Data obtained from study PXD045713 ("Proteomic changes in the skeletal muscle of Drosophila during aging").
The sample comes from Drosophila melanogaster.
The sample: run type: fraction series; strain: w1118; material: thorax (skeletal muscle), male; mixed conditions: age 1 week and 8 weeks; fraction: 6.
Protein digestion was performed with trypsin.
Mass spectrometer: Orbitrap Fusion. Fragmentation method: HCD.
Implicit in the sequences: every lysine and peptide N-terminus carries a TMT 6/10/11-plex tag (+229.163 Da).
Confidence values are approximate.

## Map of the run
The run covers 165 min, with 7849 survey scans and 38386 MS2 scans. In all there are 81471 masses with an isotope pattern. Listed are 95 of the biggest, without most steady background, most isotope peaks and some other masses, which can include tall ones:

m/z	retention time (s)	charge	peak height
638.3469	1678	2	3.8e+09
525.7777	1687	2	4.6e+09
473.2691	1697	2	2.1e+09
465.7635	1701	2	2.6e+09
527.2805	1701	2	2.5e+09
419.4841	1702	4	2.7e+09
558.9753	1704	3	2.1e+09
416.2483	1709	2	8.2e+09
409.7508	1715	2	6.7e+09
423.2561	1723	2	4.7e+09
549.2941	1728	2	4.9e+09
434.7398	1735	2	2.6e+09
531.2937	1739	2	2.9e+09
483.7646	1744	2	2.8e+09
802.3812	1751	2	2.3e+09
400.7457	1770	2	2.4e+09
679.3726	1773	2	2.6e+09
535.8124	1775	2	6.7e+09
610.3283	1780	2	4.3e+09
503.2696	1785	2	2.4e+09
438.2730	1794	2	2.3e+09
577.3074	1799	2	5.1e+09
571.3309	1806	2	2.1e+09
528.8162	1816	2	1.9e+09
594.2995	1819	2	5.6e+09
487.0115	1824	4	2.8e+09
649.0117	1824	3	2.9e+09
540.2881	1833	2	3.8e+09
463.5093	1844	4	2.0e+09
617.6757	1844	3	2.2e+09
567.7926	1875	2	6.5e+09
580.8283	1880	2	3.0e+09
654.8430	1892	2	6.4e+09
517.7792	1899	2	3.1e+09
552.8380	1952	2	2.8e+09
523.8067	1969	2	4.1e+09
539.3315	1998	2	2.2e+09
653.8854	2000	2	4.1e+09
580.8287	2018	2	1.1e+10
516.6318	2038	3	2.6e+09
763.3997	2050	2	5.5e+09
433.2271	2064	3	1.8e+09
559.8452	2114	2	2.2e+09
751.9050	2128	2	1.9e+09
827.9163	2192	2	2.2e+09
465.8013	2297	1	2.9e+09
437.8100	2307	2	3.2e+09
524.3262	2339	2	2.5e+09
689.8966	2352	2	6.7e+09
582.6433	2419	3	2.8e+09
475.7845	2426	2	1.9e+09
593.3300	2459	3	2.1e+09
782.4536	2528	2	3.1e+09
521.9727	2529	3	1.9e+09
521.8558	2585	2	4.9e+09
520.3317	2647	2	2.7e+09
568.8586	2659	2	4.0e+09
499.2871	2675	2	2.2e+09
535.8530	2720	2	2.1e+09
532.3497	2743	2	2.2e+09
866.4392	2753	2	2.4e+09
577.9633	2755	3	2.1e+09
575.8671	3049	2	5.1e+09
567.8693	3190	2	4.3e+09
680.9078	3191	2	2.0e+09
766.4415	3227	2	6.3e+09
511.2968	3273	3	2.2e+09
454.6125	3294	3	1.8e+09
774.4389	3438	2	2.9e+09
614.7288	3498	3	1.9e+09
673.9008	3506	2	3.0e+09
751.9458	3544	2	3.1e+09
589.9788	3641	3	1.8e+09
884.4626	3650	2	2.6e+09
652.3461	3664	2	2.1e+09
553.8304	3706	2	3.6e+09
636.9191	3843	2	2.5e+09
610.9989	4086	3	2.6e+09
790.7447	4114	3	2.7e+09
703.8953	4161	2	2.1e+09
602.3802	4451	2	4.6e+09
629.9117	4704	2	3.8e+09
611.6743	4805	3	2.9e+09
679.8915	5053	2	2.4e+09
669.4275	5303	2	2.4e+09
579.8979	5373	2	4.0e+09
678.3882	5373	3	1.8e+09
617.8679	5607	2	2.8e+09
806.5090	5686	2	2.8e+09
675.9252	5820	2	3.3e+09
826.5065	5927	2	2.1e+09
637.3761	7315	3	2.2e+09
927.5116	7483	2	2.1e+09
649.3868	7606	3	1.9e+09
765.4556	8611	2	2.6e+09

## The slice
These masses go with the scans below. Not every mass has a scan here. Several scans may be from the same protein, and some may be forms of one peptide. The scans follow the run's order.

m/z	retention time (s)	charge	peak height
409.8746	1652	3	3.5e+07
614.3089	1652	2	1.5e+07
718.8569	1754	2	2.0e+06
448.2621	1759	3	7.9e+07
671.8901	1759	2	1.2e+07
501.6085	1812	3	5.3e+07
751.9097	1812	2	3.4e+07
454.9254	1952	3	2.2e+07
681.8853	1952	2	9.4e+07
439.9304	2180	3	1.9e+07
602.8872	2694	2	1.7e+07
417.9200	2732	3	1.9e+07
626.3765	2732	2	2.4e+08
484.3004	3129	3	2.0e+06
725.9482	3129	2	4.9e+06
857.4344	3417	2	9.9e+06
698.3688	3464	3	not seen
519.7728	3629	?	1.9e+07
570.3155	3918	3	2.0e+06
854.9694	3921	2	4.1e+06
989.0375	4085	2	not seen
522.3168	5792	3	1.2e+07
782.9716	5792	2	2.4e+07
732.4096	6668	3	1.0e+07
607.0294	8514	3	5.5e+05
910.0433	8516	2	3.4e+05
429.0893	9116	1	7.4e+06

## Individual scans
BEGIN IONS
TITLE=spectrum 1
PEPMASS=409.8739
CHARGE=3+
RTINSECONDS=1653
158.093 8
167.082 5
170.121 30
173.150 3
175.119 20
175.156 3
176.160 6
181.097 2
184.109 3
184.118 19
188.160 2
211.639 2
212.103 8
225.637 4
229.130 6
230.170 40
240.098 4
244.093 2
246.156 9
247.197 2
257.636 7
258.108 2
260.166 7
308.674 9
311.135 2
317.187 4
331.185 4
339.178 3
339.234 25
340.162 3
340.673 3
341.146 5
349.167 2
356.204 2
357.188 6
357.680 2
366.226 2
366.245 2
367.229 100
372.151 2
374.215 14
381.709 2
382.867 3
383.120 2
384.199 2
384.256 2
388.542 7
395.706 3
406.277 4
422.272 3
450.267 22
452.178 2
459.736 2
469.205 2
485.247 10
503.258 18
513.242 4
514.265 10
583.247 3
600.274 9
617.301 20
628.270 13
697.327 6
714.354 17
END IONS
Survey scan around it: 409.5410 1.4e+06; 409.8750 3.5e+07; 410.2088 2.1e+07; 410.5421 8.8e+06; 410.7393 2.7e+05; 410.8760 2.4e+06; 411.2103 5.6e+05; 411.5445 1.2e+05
Peak assignments:
- 367.229: b1
- 230.170: intact tag
- 339.234: a1
- 450.267: b2-64
- 175.119: y1
- 617.301: y5
- 184.118: b1^2+
- 503.258: y4
- 714.354: y6
- 374.215: y3
- 485.247: y4-18
- 514.265: b2
- 246.156: y2
- 600.274: y5-17
- 212.103: internal PN
- 158.093: y1-17
- 257.636: b2^2+
- 388.542: prec-64^3+
- 357.188: y3-17
- 229.130: y2-17
- 697.327: y6-17
- 341.146: internal PNE
- 240.098: internal EQ-18
- 184.109: internal PN-28
- 244.093: internal NE
- 469.205: internal PNEQ
- 357.680: y6^2+
- 372.151: internal NEQ
- 349.167: y6-17^2+
- 356.204: y3-18
- 258.108: internal EQ
Plausible peptides:
* HM[+15.9949]PNEQAR: 0.99
Protein: 26S proteasome non-ATPase regulatory subunit 2 (Rpn1, Q9VW54)

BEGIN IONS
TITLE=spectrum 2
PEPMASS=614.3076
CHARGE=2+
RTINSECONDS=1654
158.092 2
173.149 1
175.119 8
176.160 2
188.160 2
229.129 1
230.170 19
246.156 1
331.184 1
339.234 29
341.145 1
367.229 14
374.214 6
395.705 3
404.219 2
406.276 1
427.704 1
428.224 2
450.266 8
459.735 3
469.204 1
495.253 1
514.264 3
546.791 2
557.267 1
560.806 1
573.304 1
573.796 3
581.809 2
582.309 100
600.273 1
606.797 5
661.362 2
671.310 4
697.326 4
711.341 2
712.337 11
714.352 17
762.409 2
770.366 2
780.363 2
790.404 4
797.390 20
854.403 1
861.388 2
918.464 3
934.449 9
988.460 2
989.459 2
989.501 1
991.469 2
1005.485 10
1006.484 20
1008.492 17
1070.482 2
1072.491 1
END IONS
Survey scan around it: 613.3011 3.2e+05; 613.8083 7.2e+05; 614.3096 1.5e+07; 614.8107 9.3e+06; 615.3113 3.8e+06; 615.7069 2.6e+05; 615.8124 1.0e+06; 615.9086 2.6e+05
Same neutral mass as scan 1, in a different charge state and at about the same time. Recurring here: scan 1's b1, b2, y1, y2, y3 and y6.
Peak assignments:
- 582.309: prec-64^2+
- 339.234: a1
- 797.390: y7-64
- 230.170: intact tag
- 714.352: y6
- 367.229: b1
- 450.266: b2-64
- 175.119: y1
- 374.214: y3
- 790.404: b5-64
- 697.326: y6-17
- 514.264: b2
- 918.464: b6-64
- 661.362: b4-64
- 158.092: y1-17
- 861.388: y7
- 427.704: b5^2+
- 229.129: y2-17
- 469.204: internal PNEQ
- 989.501: b7-64
- 341.145: internal PNE
- 600.273: y5-17
- 246.156: y2
- 854.403: b5
Plausible peptides:
* HM[+15.9949]PNEQAR: 0.99
Protein: 26S proteasome non-ATPase regulatory subunit 2 (Rpn1, Q9VW54)

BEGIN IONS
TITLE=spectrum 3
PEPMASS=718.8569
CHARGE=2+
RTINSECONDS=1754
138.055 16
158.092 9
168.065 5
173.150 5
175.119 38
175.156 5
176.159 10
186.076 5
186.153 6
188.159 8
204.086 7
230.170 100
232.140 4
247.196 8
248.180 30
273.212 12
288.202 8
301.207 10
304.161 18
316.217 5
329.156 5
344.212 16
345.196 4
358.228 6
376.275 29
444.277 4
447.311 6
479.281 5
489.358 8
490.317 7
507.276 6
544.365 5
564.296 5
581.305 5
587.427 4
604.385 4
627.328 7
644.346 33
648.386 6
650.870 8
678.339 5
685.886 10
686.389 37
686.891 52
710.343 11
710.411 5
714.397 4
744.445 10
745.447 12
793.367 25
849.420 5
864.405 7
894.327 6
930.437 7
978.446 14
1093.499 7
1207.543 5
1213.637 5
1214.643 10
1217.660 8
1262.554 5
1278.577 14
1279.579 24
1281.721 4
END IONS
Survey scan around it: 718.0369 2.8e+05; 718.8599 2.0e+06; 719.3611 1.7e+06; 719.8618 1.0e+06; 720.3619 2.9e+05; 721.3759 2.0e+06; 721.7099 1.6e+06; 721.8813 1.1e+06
Peak assignments:
- 230.170: intact tag
- 175.119: y1
- 644.346: y6
- 793.367: b5
- 344.212: b1
- 978.446: b7
- 710.343: prec-17^2+
- 158.092: y1-17
- 864.405: b6
- 930.437: y9
- 1093.499: y10
- 507.276: b2
- 479.281: a2
- 316.217: a1
- 564.296: b3
- 329.156: y3-17
- 678.339: b4
- 232.140: y2
Plausible peptides:
* NYGNDANLNGR: 0.99
Protein: Angiotensin-converting enzyme (Ance-3, Q8SXX2)

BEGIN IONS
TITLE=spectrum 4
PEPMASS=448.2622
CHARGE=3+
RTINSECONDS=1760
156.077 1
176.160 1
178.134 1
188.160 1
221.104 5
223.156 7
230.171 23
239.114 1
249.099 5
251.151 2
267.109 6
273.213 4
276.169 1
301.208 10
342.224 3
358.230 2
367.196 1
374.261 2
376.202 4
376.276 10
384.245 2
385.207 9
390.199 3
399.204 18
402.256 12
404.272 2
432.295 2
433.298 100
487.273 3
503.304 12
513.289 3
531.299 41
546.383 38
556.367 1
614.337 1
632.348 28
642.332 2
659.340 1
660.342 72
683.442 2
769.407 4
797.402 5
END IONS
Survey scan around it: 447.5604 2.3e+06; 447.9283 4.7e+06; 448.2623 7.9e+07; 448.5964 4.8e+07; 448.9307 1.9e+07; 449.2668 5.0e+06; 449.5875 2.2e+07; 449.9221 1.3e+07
Peak assignments:
- 433.298: y2
- 660.342: b4
- 531.299: b3
- 546.383: y3
- 632.348: a4
- 230.171: intact tag
- 399.204: b5^2+
- 402.256: b2
- 503.304: a3
- 376.276: y1
- 301.208: b1
- 223.156: internal HI-28
- 267.109: internal EH
- 249.099: internal EH-18
- 797.402: b5
- 769.407: a5
- 273.213: a1
- 390.199: b5-18^2+
- 342.224: y4^2+
- 513.289: b3-18
- 374.261: a2
- 251.151: internal HI
- 642.332: b4-18
- 384.245: b2-18
- 683.442: y4
- 239.114: internal EH-28
Plausible peptides:
* ATEEHIGK: 0.99
Protein: MAP/microtubule affinity-regulating kinase 3 (par-1, E1JGN0)

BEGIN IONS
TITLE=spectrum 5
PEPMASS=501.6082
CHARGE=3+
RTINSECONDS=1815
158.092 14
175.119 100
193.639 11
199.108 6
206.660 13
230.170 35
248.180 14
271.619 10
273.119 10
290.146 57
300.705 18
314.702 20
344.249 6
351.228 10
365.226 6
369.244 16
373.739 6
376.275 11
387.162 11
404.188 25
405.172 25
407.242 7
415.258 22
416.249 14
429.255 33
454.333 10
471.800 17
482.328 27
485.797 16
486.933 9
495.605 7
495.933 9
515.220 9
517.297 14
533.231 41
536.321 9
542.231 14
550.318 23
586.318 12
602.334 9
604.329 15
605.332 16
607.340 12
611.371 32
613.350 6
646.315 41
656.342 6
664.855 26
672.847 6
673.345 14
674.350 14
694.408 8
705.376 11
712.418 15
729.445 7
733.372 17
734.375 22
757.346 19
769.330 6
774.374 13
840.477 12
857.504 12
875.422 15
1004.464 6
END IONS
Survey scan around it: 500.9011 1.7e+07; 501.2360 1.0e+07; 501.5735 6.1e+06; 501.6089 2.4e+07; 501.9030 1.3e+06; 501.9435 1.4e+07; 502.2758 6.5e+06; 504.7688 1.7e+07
Peak assignments:
- 175.119: y1
- 290.146: y2
- 533.231: y4
- 646.315: y5
- 230.170: intact tag
- 429.255: b5^2+
- 611.371: b3-17
- 482.328: b2-17
- 664.855: b9^2+
- 404.188: y3
- 550.318: b7^2+
- 314.702: b3^2+
- 757.346: y6-17
- 485.797: b6^2+
- 712.418: b4-17
- 875.422: y7
- 158.092: y1-17
- 774.374: y6
- 607.340: b8^2+
- 857.504: b5
- 840.477: b5-17
- 193.639: b1^2+
- 387.162: y3-17
- 273.119: y2-17
- 495.933: prec-17^3+
- 515.220: y4-18
- 729.445: b4
- 495.605: prec-18^3+
- 656.342: b9-17^2+
- 365.226: b4^2+
- 1004.464: y8
Plausible peptides:
* RIETQLENDR: 0.99
Protein: RE19570p (Vps20-RA, E4NKK3)
Looks chimeric with: WTSEPEHDDR [z=3] - y3 405.172, b2 517.297, y4 542.231, b3 604.329, b4 733.372

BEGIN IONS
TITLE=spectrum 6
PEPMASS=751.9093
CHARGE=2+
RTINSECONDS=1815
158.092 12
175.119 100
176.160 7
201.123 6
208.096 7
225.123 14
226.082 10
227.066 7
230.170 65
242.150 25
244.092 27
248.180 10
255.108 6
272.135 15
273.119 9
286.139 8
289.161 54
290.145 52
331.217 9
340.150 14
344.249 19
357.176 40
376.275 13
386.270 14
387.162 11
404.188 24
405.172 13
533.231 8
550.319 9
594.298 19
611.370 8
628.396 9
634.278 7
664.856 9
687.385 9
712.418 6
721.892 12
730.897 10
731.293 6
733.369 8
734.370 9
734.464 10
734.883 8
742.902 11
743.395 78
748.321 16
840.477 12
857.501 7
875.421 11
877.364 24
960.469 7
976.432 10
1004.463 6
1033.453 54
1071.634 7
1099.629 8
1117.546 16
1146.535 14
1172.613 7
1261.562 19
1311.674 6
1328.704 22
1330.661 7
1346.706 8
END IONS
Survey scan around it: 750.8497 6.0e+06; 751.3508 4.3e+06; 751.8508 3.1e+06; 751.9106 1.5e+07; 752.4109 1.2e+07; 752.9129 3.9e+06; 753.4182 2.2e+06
The same neutral mass as scan 5, at another charge and at about the same time. The peaks in common include scan 5's b7^2+, b9^2+, y1, y2, y3, y4, y7 and y8.
Peak assignments:
- 175.119: y1
- 743.395: prec-17^2+
- 230.170: intact tag
- 290.145: y2
- 357.176: internal LEN
- 244.092: internal EN
- 242.150: internal QL
- 404.188: y3
- 1328.704: b9
- 1117.546: y9
- 272.135: y2-18
- 386.270: b1
- 158.092: y1-17
- 840.477: b5-17
- 742.902: prec-18^2+
- 387.162: y3-17
- 875.421: y7
- 226.082: internal EN-18
- 550.319: b7^2+
- 628.396: b3
- 273.119: y2-17
- 664.856: b9^2+
- 611.370: b3-17
- 1099.629: b7
- 533.231: y4
- 857.501: b5
- 1071.634: a7
- 1004.463: y8
- 1311.674: b9-17
- 712.418: b4-17
Plausible peptides:
* RIETQLENDR: 0.99
Protein: RE19570p (Vps20-RA, E4NKK3)

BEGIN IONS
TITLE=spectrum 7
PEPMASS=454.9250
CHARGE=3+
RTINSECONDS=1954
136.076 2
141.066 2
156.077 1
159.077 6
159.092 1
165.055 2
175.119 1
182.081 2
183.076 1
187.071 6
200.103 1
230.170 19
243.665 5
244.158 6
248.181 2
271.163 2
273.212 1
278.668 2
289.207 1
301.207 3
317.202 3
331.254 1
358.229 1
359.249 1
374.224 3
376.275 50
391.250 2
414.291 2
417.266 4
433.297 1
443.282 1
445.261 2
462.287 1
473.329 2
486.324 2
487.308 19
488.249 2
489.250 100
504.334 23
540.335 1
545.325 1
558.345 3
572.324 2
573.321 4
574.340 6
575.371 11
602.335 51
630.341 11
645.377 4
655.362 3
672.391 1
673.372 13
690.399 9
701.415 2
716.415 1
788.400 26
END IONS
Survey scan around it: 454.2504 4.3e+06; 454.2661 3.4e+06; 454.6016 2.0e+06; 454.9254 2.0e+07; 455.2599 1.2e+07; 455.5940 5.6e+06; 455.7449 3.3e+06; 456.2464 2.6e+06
Peak assignments:
- 489.250: b3
- 602.335: b4
- 376.275: y1
- 788.400: b6
- 504.334: y2
- 487.308: y2-17
- 230.170: intact tag
- 673.372: b5
- 575.371: y3
- 690.399: y4
- 159.077: internal AD-28
- 574.340: a4
- 244.158: y2-17^2+
- 187.071: internal AD
- 645.377: a5
- 374.224: b2
- 655.362: b5-18
- 317.202: b1
- 558.345: y3-17
- 486.324: y2-18
- 359.249: y1-17
- 672.391: y4-18
- 200.103: internal AQ
- 289.207: a1
Plausible peptides:
* SGDLADAQK: 0.99
Protein: Kazachoc, isoform G (kcc, A0A0B4LGD3)

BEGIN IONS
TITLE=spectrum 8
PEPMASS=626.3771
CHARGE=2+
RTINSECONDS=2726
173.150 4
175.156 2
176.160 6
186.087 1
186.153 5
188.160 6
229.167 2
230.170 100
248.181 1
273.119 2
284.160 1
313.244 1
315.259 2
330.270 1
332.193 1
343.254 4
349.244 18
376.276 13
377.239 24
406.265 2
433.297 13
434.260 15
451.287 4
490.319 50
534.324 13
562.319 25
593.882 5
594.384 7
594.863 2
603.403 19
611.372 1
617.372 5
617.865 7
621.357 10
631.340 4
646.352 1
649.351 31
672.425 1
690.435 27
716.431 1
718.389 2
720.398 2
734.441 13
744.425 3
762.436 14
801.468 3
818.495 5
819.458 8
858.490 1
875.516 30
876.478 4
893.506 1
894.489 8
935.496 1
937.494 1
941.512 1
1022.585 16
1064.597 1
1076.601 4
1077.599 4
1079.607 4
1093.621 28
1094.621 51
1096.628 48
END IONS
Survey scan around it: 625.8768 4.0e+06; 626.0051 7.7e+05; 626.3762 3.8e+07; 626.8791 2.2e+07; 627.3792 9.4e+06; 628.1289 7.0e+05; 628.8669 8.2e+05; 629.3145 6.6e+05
Peak assignments:
- 230.170: intact tag
- 490.319: y3
- 649.351: b4
- 875.516: y7
- 690.435: y5
- 562.319: b3
- 377.239: b1
- 603.403: y4
- 349.244: a1
- 434.260: b2
- 762.436: b5
- 433.297: y2
- 376.276: y1
- 734.441: a5
- 534.324: a3
- 621.357: a4
- 819.458: b6
- 617.865: prec-17^2+
- 818.495: y6
- 617.372: prec-18^2+
- 876.478: b7
- 631.340: b4-18
- 801.468: y6-17
- 744.425: b5-18
- 406.265: a2
- 273.119: internal GQS
- 672.425: y5-18
- 858.490: y7-17
- 186.087: internal GQ
Plausible peptides:
* FGQSIGGK: 0.99
Protein: Kazachoc, isoform G (kcc, A0A0B4LGD3)

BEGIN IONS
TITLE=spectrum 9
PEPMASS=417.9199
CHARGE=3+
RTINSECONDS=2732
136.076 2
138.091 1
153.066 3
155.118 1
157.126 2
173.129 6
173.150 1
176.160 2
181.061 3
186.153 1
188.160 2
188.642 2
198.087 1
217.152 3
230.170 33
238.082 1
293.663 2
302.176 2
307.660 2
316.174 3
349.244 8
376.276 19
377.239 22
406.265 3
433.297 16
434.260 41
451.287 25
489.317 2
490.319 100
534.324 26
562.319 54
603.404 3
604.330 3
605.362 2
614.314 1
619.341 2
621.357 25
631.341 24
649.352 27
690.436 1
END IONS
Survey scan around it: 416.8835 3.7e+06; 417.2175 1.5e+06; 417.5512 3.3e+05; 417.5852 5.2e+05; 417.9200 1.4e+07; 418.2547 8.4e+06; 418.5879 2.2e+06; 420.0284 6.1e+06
Same neutral mass as scan 8, at another charge and at about the same time. Recurring here: that scan's b2, b3, b4, y1, y2, y3, y4 and y5.
Peak assignments:
- 490.319: y3
- 562.319: b3
- 434.260: b2
- 230.170: intact tag
- 649.352: b4
- 534.324: a3
- 621.357: a4
- 631.341: b4-18
- 377.239: b1
- 376.276: y1
- 433.297: y2
- 349.244: a1
- 406.265: a2
- 217.152: y2^2+
- 603.404: y4
- 188.642: y1^2+
- 690.436: y5
Plausible peptides:
* FGQSIGGK: 0.99
Protein: Kazachoc, isoform G (kcc, A0A0B4LGD3)

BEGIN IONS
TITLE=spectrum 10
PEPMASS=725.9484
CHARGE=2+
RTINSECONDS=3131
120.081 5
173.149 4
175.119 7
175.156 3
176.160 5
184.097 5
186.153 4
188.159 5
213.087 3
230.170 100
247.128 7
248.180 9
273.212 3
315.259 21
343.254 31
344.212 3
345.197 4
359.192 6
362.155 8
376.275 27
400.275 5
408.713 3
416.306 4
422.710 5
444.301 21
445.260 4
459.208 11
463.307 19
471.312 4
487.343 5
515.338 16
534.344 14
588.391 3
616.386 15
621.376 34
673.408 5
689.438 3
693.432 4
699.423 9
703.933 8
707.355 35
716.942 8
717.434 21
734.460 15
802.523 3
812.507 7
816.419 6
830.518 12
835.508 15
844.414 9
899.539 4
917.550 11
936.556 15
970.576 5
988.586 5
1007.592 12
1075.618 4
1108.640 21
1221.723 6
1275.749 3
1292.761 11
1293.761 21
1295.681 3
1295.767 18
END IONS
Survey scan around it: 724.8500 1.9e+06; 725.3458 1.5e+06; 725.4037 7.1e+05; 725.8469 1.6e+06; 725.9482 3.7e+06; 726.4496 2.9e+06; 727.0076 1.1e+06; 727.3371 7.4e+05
Peak assignments:
- 230.170: intact tag
- 621.376: y4
- 343.254: b1
- 376.275: y1
- 717.434: b5
- 315.259: a1
- 444.301: b2
- 1108.640: y9
- 463.307: y2
- 515.338: b3
- 616.386: b4
- 835.508: y6
- 734.460: y5
- 936.556: y7
- 534.344: y3
- 1007.592: y8
- 830.518: b6
- 917.550: b7
- 699.423: b5-18
- 716.942: prec-18^2+
- 812.507: b6-18
- 359.192: internal ISAS
- 970.576: b8-18
- 487.343: a3
- 988.586: b8
- 1075.618: b9
- 416.306: a2
- 899.539: b7-18
- 588.391: a4
- 802.523: a6
- 689.438: a5
Plausible peptides:
* LTATTISASK: 0.99
Protein: MAP/microtubule affinity-regulating kinase 3 (par-1, E1JGN0)

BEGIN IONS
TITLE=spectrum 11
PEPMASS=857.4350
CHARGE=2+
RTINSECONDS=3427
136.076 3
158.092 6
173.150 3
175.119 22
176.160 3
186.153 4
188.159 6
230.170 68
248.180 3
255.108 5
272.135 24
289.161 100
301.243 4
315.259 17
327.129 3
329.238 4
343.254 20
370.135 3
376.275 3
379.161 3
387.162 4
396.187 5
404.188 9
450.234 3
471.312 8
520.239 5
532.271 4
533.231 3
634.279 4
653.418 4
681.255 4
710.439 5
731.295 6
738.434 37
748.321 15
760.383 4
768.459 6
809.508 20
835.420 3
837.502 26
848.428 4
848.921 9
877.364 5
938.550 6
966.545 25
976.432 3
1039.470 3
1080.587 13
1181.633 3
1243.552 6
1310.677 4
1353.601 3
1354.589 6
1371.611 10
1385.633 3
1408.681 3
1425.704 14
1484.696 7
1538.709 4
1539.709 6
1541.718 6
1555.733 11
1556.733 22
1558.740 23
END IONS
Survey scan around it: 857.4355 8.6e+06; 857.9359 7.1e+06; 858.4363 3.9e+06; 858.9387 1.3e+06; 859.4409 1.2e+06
Peak assignments:
- 230.170: intact tag
- 175.119: y1
- 848.921: prec-17^2+
- 158.092: y1-17
- 760.383: y6
- 329.238: b1
- 532.271: y4
- 301.243: a1
- 848.428: prec-18^2+
- 1385.633: y11
Plausible peptides:
* VHEMLDIDEVER: 0.90
Protein: RE19570p (Vps20-RA, E4NKK3)

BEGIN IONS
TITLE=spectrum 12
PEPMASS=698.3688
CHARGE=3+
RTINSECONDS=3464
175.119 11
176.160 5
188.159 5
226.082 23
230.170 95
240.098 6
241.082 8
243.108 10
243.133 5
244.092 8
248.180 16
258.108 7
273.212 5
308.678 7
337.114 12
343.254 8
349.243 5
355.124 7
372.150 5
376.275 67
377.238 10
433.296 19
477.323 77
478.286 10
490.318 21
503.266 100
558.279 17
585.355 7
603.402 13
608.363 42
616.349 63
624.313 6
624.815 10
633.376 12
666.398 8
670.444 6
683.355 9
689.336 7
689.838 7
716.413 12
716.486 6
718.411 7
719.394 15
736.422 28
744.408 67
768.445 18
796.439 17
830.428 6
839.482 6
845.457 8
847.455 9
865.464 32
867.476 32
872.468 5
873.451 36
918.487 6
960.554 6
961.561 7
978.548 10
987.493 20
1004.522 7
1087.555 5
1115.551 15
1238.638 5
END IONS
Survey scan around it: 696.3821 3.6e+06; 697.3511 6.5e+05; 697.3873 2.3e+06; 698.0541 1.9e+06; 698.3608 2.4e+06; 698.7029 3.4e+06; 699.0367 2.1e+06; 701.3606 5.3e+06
Peak assignments:
- 503.266: b3
- 230.170: intact tag
- 477.323: y2
- 744.408: b5
- 376.275: y1
- 616.349: b4
- 608.363: y3
- 873.451: b6
- 865.464: y5
- 736.422: y4
- 226.082: internal EN-18
- 987.493: b7
- 1115.551: b8
- 719.394: y4-17
- 716.413: a5
- 978.548: y6
- 243.108: internal NQ
- 847.455: y5-18
- 244.092: internal EN
- 845.457: a6
- 258.108: internal QE
- 718.411: y4-18
- 240.098: internal QE-18
- 1087.555: a8
- 372.150: internal QEN
- 243.133: internal LE
Plausible peptides:
* GTDLQENQLEQMTK: 0.99
Protein: Vacuolar-sorting protein SNF8 (lsn, Q9VD72)

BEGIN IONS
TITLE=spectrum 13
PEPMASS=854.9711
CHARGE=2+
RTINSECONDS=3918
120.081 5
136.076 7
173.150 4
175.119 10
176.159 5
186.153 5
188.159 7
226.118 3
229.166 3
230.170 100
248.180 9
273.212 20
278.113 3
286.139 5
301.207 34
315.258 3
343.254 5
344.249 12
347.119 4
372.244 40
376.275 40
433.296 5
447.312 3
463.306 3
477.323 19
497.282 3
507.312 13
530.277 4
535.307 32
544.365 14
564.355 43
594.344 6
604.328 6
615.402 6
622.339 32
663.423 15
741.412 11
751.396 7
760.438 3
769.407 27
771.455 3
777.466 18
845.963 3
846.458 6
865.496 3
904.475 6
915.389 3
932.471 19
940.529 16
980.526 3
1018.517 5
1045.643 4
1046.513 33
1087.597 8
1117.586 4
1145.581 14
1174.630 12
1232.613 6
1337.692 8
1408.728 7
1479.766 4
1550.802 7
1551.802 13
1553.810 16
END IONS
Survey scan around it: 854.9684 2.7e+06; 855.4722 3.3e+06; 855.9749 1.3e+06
Peak assignments:
- 230.170: intact tag
- 564.355: y3
- 372.244: b2
- 376.275: y1
- 301.207: b1
- 1046.513: b7
- 622.339: b4
- 535.307: b3
- 769.407: b5
- 273.212: a1
- 477.323: y2
- 932.471: b6
- 777.466: y5
- 940.529: y6
- 663.423: y4
- 1145.581: b8
- 507.312: a3
- 1174.630: y8
- 344.249: a2
- 741.412: a5
- 1087.597: y7
- 1337.692: y9
- 751.396: b5-18
- 136.076: Y immonium
- 1408.728: y10
- 904.475: a6
- 594.344: a4
- 846.458: prec-17^2+
- 1232.613: b9
- 604.328: b4-18
- 120.081: F immonium
- 1018.517: a7
- 1117.586: a8
- 845.963: prec-18^2+
- 760.438: y5-17
- 278.113: internal YN
Plausible peptides:
* AAYSFYNVSTK: 0.99
Protein: Glycylpeptide N-tetradecanoyltransferase (Nmt, O61613)

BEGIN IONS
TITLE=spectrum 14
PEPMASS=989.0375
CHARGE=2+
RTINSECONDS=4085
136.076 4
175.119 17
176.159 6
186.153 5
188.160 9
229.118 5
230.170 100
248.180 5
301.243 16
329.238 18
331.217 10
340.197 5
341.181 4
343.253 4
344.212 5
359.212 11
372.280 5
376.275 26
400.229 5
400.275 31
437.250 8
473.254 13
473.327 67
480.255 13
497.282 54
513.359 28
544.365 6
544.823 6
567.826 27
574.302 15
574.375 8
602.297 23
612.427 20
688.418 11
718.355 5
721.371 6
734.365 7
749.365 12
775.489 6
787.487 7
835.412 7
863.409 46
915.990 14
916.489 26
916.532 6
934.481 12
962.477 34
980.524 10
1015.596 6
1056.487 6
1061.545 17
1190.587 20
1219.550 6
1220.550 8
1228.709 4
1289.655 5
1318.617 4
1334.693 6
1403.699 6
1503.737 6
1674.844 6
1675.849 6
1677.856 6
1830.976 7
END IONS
Peak assignments:
- 230.170: intact tag
- 473.327: y2
- 863.409: b5
- 962.477: b6
- 376.275: y1
- 602.297: b3
- 1190.587: b8
- 1061.545: b7
- 574.302: a3
- 473.254: b2
- 934.481: a6
- 749.365: b4
- 688.418: y4
- 359.212: b1
- 980.524: prec-17^2+
- 331.217: a1
- 574.375: y3
- 787.487: y5
- 835.412: a5
- 1403.699: b10
- 721.371: a4
- 1015.596: y7
- 916.532: y6
- 1289.655: b9
- 1228.709: y9
Plausible peptides:
* ENEFNVVEVNTPK: 0.99
Protein: Nucleoplasmin-like protein (Nlp, Q27415)

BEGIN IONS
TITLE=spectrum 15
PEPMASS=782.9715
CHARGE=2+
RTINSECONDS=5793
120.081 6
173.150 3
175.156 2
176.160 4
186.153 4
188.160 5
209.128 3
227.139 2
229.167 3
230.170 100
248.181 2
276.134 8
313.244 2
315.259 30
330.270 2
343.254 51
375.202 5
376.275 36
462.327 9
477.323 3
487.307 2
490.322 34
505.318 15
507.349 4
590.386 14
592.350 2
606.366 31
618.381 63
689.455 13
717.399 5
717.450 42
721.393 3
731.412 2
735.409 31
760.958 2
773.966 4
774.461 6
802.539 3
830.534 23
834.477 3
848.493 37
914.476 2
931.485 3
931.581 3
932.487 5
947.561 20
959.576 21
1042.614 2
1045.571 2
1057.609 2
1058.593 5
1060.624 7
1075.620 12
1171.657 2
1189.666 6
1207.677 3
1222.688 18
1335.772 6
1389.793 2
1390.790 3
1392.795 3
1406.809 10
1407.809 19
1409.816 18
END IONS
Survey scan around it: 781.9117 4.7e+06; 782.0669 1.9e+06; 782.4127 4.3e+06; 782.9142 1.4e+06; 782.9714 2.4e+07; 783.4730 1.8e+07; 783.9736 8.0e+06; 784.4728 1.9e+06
Peak assignments:
- 230.170: intact tag
- 618.381: b3
- 343.254: b1
- 717.450: b4
- 848.493: y5
- 376.275: y1
- 490.322: b2
- 735.409: y4
- 606.366: y3
- 315.259: a1
- 830.534: b5
- 959.576: b6
- 947.561: y6
- 1222.688: y8
- 505.318: y2
- 590.386: a3
- 689.455: a4
- 1075.620: y7
- 462.327: a2
- 276.134: internal FQ
- 1060.624: b7
- 120.081: F immonium
- 774.461: prec-17^2+
- 1189.666: b8
- 375.202: internal FQV
- 717.399: y4-18
- 1058.593: y7-17
- 773.966: prec-18^2+
- 931.581: a6
- 802.539: a5
- 1171.657: b8-18
- 1057.609: y7-18
- 487.307: y2-18
- 1042.614: b7-18
Plausible peptides:
* LFQVIETEK: 0.99
Protein: MAP/microtubule affinity-regulating kinase 3 (par-1, E1JGN0)

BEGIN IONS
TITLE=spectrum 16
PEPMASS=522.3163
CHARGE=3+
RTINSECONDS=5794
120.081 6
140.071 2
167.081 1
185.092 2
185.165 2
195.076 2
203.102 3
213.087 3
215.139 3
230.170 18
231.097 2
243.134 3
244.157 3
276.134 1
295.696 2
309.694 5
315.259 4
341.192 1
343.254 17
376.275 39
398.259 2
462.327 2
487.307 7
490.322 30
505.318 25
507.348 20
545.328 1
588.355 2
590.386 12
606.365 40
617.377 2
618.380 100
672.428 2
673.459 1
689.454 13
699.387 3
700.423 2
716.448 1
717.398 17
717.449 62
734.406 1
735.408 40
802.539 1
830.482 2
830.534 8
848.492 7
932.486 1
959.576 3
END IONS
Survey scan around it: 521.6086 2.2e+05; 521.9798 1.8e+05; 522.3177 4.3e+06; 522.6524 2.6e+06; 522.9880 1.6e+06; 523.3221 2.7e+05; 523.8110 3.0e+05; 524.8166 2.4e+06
The same neutral mass as scan 15, at another charge and at about the same time. The peaks in common include scan 15's b4, b5, b6, y1, y2, y3, y4 and y5.
Peak assignments:
- 618.380: b3
- 717.449: b4
- 606.365: y3
- 735.408: y4
- 376.275: y1
- 490.322: b2
- 505.318: y2
- 230.170: intact tag
- 717.398: y4-18
- 343.254: b1
- 689.454: a4
- 590.386: a3
- 830.534: b5
- 487.307: y2-18
- 848.492: y5
- 120.081: F immonium
- 315.259: a1
- 243.134: internal IE
- 203.102: internal ET-28
- 244.157: y2-18^2+
- 959.576: b6
- 213.087: internal ET-18
- 215.139: internal IE-28
- 462.327: a2
- 830.482: y5-18
- 700.423: b4-17
- 588.355: y3-18
- 231.097: internal ET
- 802.539: a5
- 276.134: internal FQ
Plausible peptides:
* LFQVIETEK: 0.99
Protein: MAP/microtubule affinity-regulating kinase 3 (par-1, E1JGN0)

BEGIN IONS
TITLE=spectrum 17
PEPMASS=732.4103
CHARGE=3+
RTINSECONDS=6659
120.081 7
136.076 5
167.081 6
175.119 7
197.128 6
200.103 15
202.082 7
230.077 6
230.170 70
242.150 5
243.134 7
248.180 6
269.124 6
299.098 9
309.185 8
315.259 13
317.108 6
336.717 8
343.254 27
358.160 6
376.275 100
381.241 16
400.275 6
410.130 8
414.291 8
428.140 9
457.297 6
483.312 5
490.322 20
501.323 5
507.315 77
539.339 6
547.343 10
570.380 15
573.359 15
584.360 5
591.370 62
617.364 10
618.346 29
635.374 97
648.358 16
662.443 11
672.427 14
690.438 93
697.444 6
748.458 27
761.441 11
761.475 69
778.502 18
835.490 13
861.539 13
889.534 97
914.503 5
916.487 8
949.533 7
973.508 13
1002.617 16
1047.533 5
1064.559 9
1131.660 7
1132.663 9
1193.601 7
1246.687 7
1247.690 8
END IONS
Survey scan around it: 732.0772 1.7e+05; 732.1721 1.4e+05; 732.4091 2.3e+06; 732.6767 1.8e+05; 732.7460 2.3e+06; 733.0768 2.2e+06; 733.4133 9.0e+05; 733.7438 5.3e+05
Peak assignments:
- 376.275: y1
- 889.534: b6
- 635.374: y3
- 690.438: b4
- 507.315: y2
- 230.170: intact tag
- 761.475: b5
- 591.370: b3
- 618.346: y3-17
- 343.254: b1
- 748.458: y4
- 490.322: b2
- 1002.617: b7
- 200.103: internal AQ
- 573.359: b3-18
- 672.427: b4-18
- 861.539: a6
- 315.259: a1
- 835.490: y5
- 662.443: a4
- 617.364: y3-18
- 1132.663: b8 iso1
- 1064.559: y7
- 299.098: internal DNS-18
- 1247.690: b9 iso1
- 1131.660: b8
- 1193.601: y8
- 243.134: internal IE
- 949.533: y6
- 120.081: F immonium
- 1246.687: b9
- 202.082: internal NS
- 230.077: internal DN
- 317.108: internal DNS
- 358.160: internal IED
- 1047.533: y7-17
- 242.150: internal QI
Plausible peptides:
* IFTVAQIEDNSIQMK: 0.99
Protein: Kazachoc, isoform G (kcc, A0A0B4LGD3)

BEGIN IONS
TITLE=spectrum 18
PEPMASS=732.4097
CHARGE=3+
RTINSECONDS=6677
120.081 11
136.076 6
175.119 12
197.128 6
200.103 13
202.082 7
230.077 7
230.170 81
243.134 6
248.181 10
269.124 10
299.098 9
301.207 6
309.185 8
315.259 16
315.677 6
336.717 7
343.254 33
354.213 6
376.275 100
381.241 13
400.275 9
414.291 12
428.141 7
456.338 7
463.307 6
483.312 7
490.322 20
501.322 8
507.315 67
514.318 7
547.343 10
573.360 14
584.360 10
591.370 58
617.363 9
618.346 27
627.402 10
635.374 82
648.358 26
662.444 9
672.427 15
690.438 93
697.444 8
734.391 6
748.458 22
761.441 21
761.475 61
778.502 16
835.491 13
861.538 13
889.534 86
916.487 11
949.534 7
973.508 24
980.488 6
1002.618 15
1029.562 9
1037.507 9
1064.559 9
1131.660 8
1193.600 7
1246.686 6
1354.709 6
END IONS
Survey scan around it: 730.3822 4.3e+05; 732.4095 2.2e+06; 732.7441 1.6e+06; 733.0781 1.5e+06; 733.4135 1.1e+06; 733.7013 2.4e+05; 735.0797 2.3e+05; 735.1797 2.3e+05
The same precursor as scan 17 and at about the same time. Recurring here: scan 17's y1, y2, y3, y4, y5, y6, y7 and y8.
Peak assignments:
- 376.275: y1
- 690.438: b4
- 889.534: b6
- 635.374: y3
- 230.170: intact tag
- 507.315: y2
- 761.475: b5
- 591.370: b3
- 343.254: b1
- 618.346: y3-17
- 748.458: y4
- 490.322: b2
- 315.259: a1
- 1002.618: b7
- 672.427: b4-18
- 573.360: b3-18
- 835.491: y5
- 200.103: internal AQ
- 861.538: a6
- 120.081: F immonium
- 1064.559: y7
- 662.444: a4
- 617.363: y3-18
- 1131.660: b8
- 949.534: y6
- 202.082: internal NS
- 1193.600: y8
- 230.077: internal DN
- 243.134: internal IE
- 1246.686: b9
Plausible peptides:
* IFTVAQIEDNSIQMK: 0.99
Protein: Kazachoc, isoform G (kcc, A0A0B4LGD3)

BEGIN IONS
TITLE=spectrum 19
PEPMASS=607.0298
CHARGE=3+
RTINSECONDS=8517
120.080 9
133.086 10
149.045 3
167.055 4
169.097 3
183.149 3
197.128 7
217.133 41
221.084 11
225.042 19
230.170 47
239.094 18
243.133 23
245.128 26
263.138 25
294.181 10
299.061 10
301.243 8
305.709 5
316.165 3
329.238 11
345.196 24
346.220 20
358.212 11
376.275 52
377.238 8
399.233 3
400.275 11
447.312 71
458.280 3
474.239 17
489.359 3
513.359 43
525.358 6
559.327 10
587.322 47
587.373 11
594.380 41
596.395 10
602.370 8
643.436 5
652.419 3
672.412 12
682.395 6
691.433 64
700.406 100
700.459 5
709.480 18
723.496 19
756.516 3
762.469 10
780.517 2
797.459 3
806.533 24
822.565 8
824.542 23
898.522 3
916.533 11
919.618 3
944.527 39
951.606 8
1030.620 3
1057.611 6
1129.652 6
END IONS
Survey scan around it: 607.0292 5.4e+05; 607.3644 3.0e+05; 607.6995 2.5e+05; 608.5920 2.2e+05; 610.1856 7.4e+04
Peak assignments:
- 700.406: b4
- 447.312: y2
- 691.433: y4
- 376.275: y1
- 230.170: intact tag
- 587.322: b3
- 217.133: internal PF-28
- 594.380: y3
- 944.527: b6
- 245.128: internal PF
- 345.196: b1
- 243.133: internal EI
- 346.220: y4^2+
- 474.239: b2
- 672.412: a4
- 916.533: a6
- 358.212: internal IPF
- 559.327: a3
- 762.469: y5
- 120.080: F immonium
- 682.395: b4-18
- 1057.611: b7
- 316.165: internal APF
- 797.459: b5
- 169.097: internal AP
Plausible peptides:
* DEIIPFLAPFAK: 0.99
Protein: Kazachoc, isoform G (kcc, A0A0B4LGD3)

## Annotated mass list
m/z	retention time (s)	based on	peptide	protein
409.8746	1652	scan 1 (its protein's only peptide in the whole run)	HM[+15.9949]PNEQAR	Rpn1 (rests on one peptide)
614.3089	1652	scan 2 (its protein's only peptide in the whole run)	HM[+15.9949]PNEQAR	Rpn1 (rests on one peptide)
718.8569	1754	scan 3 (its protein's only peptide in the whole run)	NYGNDANLNGR	Ance-3 (rests on one peptide)
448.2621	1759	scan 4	ATEEHIGK	par-1
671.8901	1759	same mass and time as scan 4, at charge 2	ATEEHIGK	par-1
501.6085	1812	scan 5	RIETQLENDR	Vps20-RA
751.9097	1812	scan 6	RIETQLENDR	Vps20-RA
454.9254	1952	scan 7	SGDLADAQK	kcc
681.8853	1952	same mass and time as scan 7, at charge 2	SGDLADAQK	kcc
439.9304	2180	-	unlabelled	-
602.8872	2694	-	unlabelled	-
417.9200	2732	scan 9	FGQSIGGK	kcc
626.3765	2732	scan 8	FGQSIGGK	kcc
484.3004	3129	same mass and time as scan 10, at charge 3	LTATTISASK	par-1
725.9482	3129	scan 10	LTATTISASK	par-1
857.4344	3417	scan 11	VHEMLDIDEVER	Vps20-RA
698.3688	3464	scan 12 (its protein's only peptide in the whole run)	GTDLQENQLEQMTK	lsn (rests on one peptide)
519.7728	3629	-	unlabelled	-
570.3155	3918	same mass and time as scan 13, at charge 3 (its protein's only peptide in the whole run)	AAYSFYNVSTK	Nmt (rests on one peptide)
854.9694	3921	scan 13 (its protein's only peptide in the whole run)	AAYSFYNVSTK	Nmt (rests on one peptide)
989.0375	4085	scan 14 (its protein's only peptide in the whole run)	ENEFNVVEVNTPK	Nlp (rests on one peptide)
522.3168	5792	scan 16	LFQVIETEK	par-1
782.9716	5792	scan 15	LFQVIETEK	par-1
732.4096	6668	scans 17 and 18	IFTVAQIEDNSIQMK	kcc
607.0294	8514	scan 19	DEIIPFLAPFAK	kcc
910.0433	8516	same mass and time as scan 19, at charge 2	DEIIPFLAPFAK	kcc
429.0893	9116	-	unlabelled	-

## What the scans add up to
- Scans 4, 10, 15 and 16: 3 peptides of MAP/microtubule affinity-regulating kinase 3 (par-1, E1JGN0). These scans cover residues 334-343, 473-480 and 543-551 of its 1141 residues.
- Scans 5, 6 and 11: 2 peptides of RE19570p (Vps20-RA, E4NKK3). These scans cover residues 42-51 and 120-131 of its 214 residues.
- Scans 7, 8, 9, 17, 18 and 19: 4 peptides of Kazachoc, isoform G (kcc, A0A0B4LGD3). These scans cover residues 401-409, 446-453, 496-507 and 836-850 of its 1077 residues.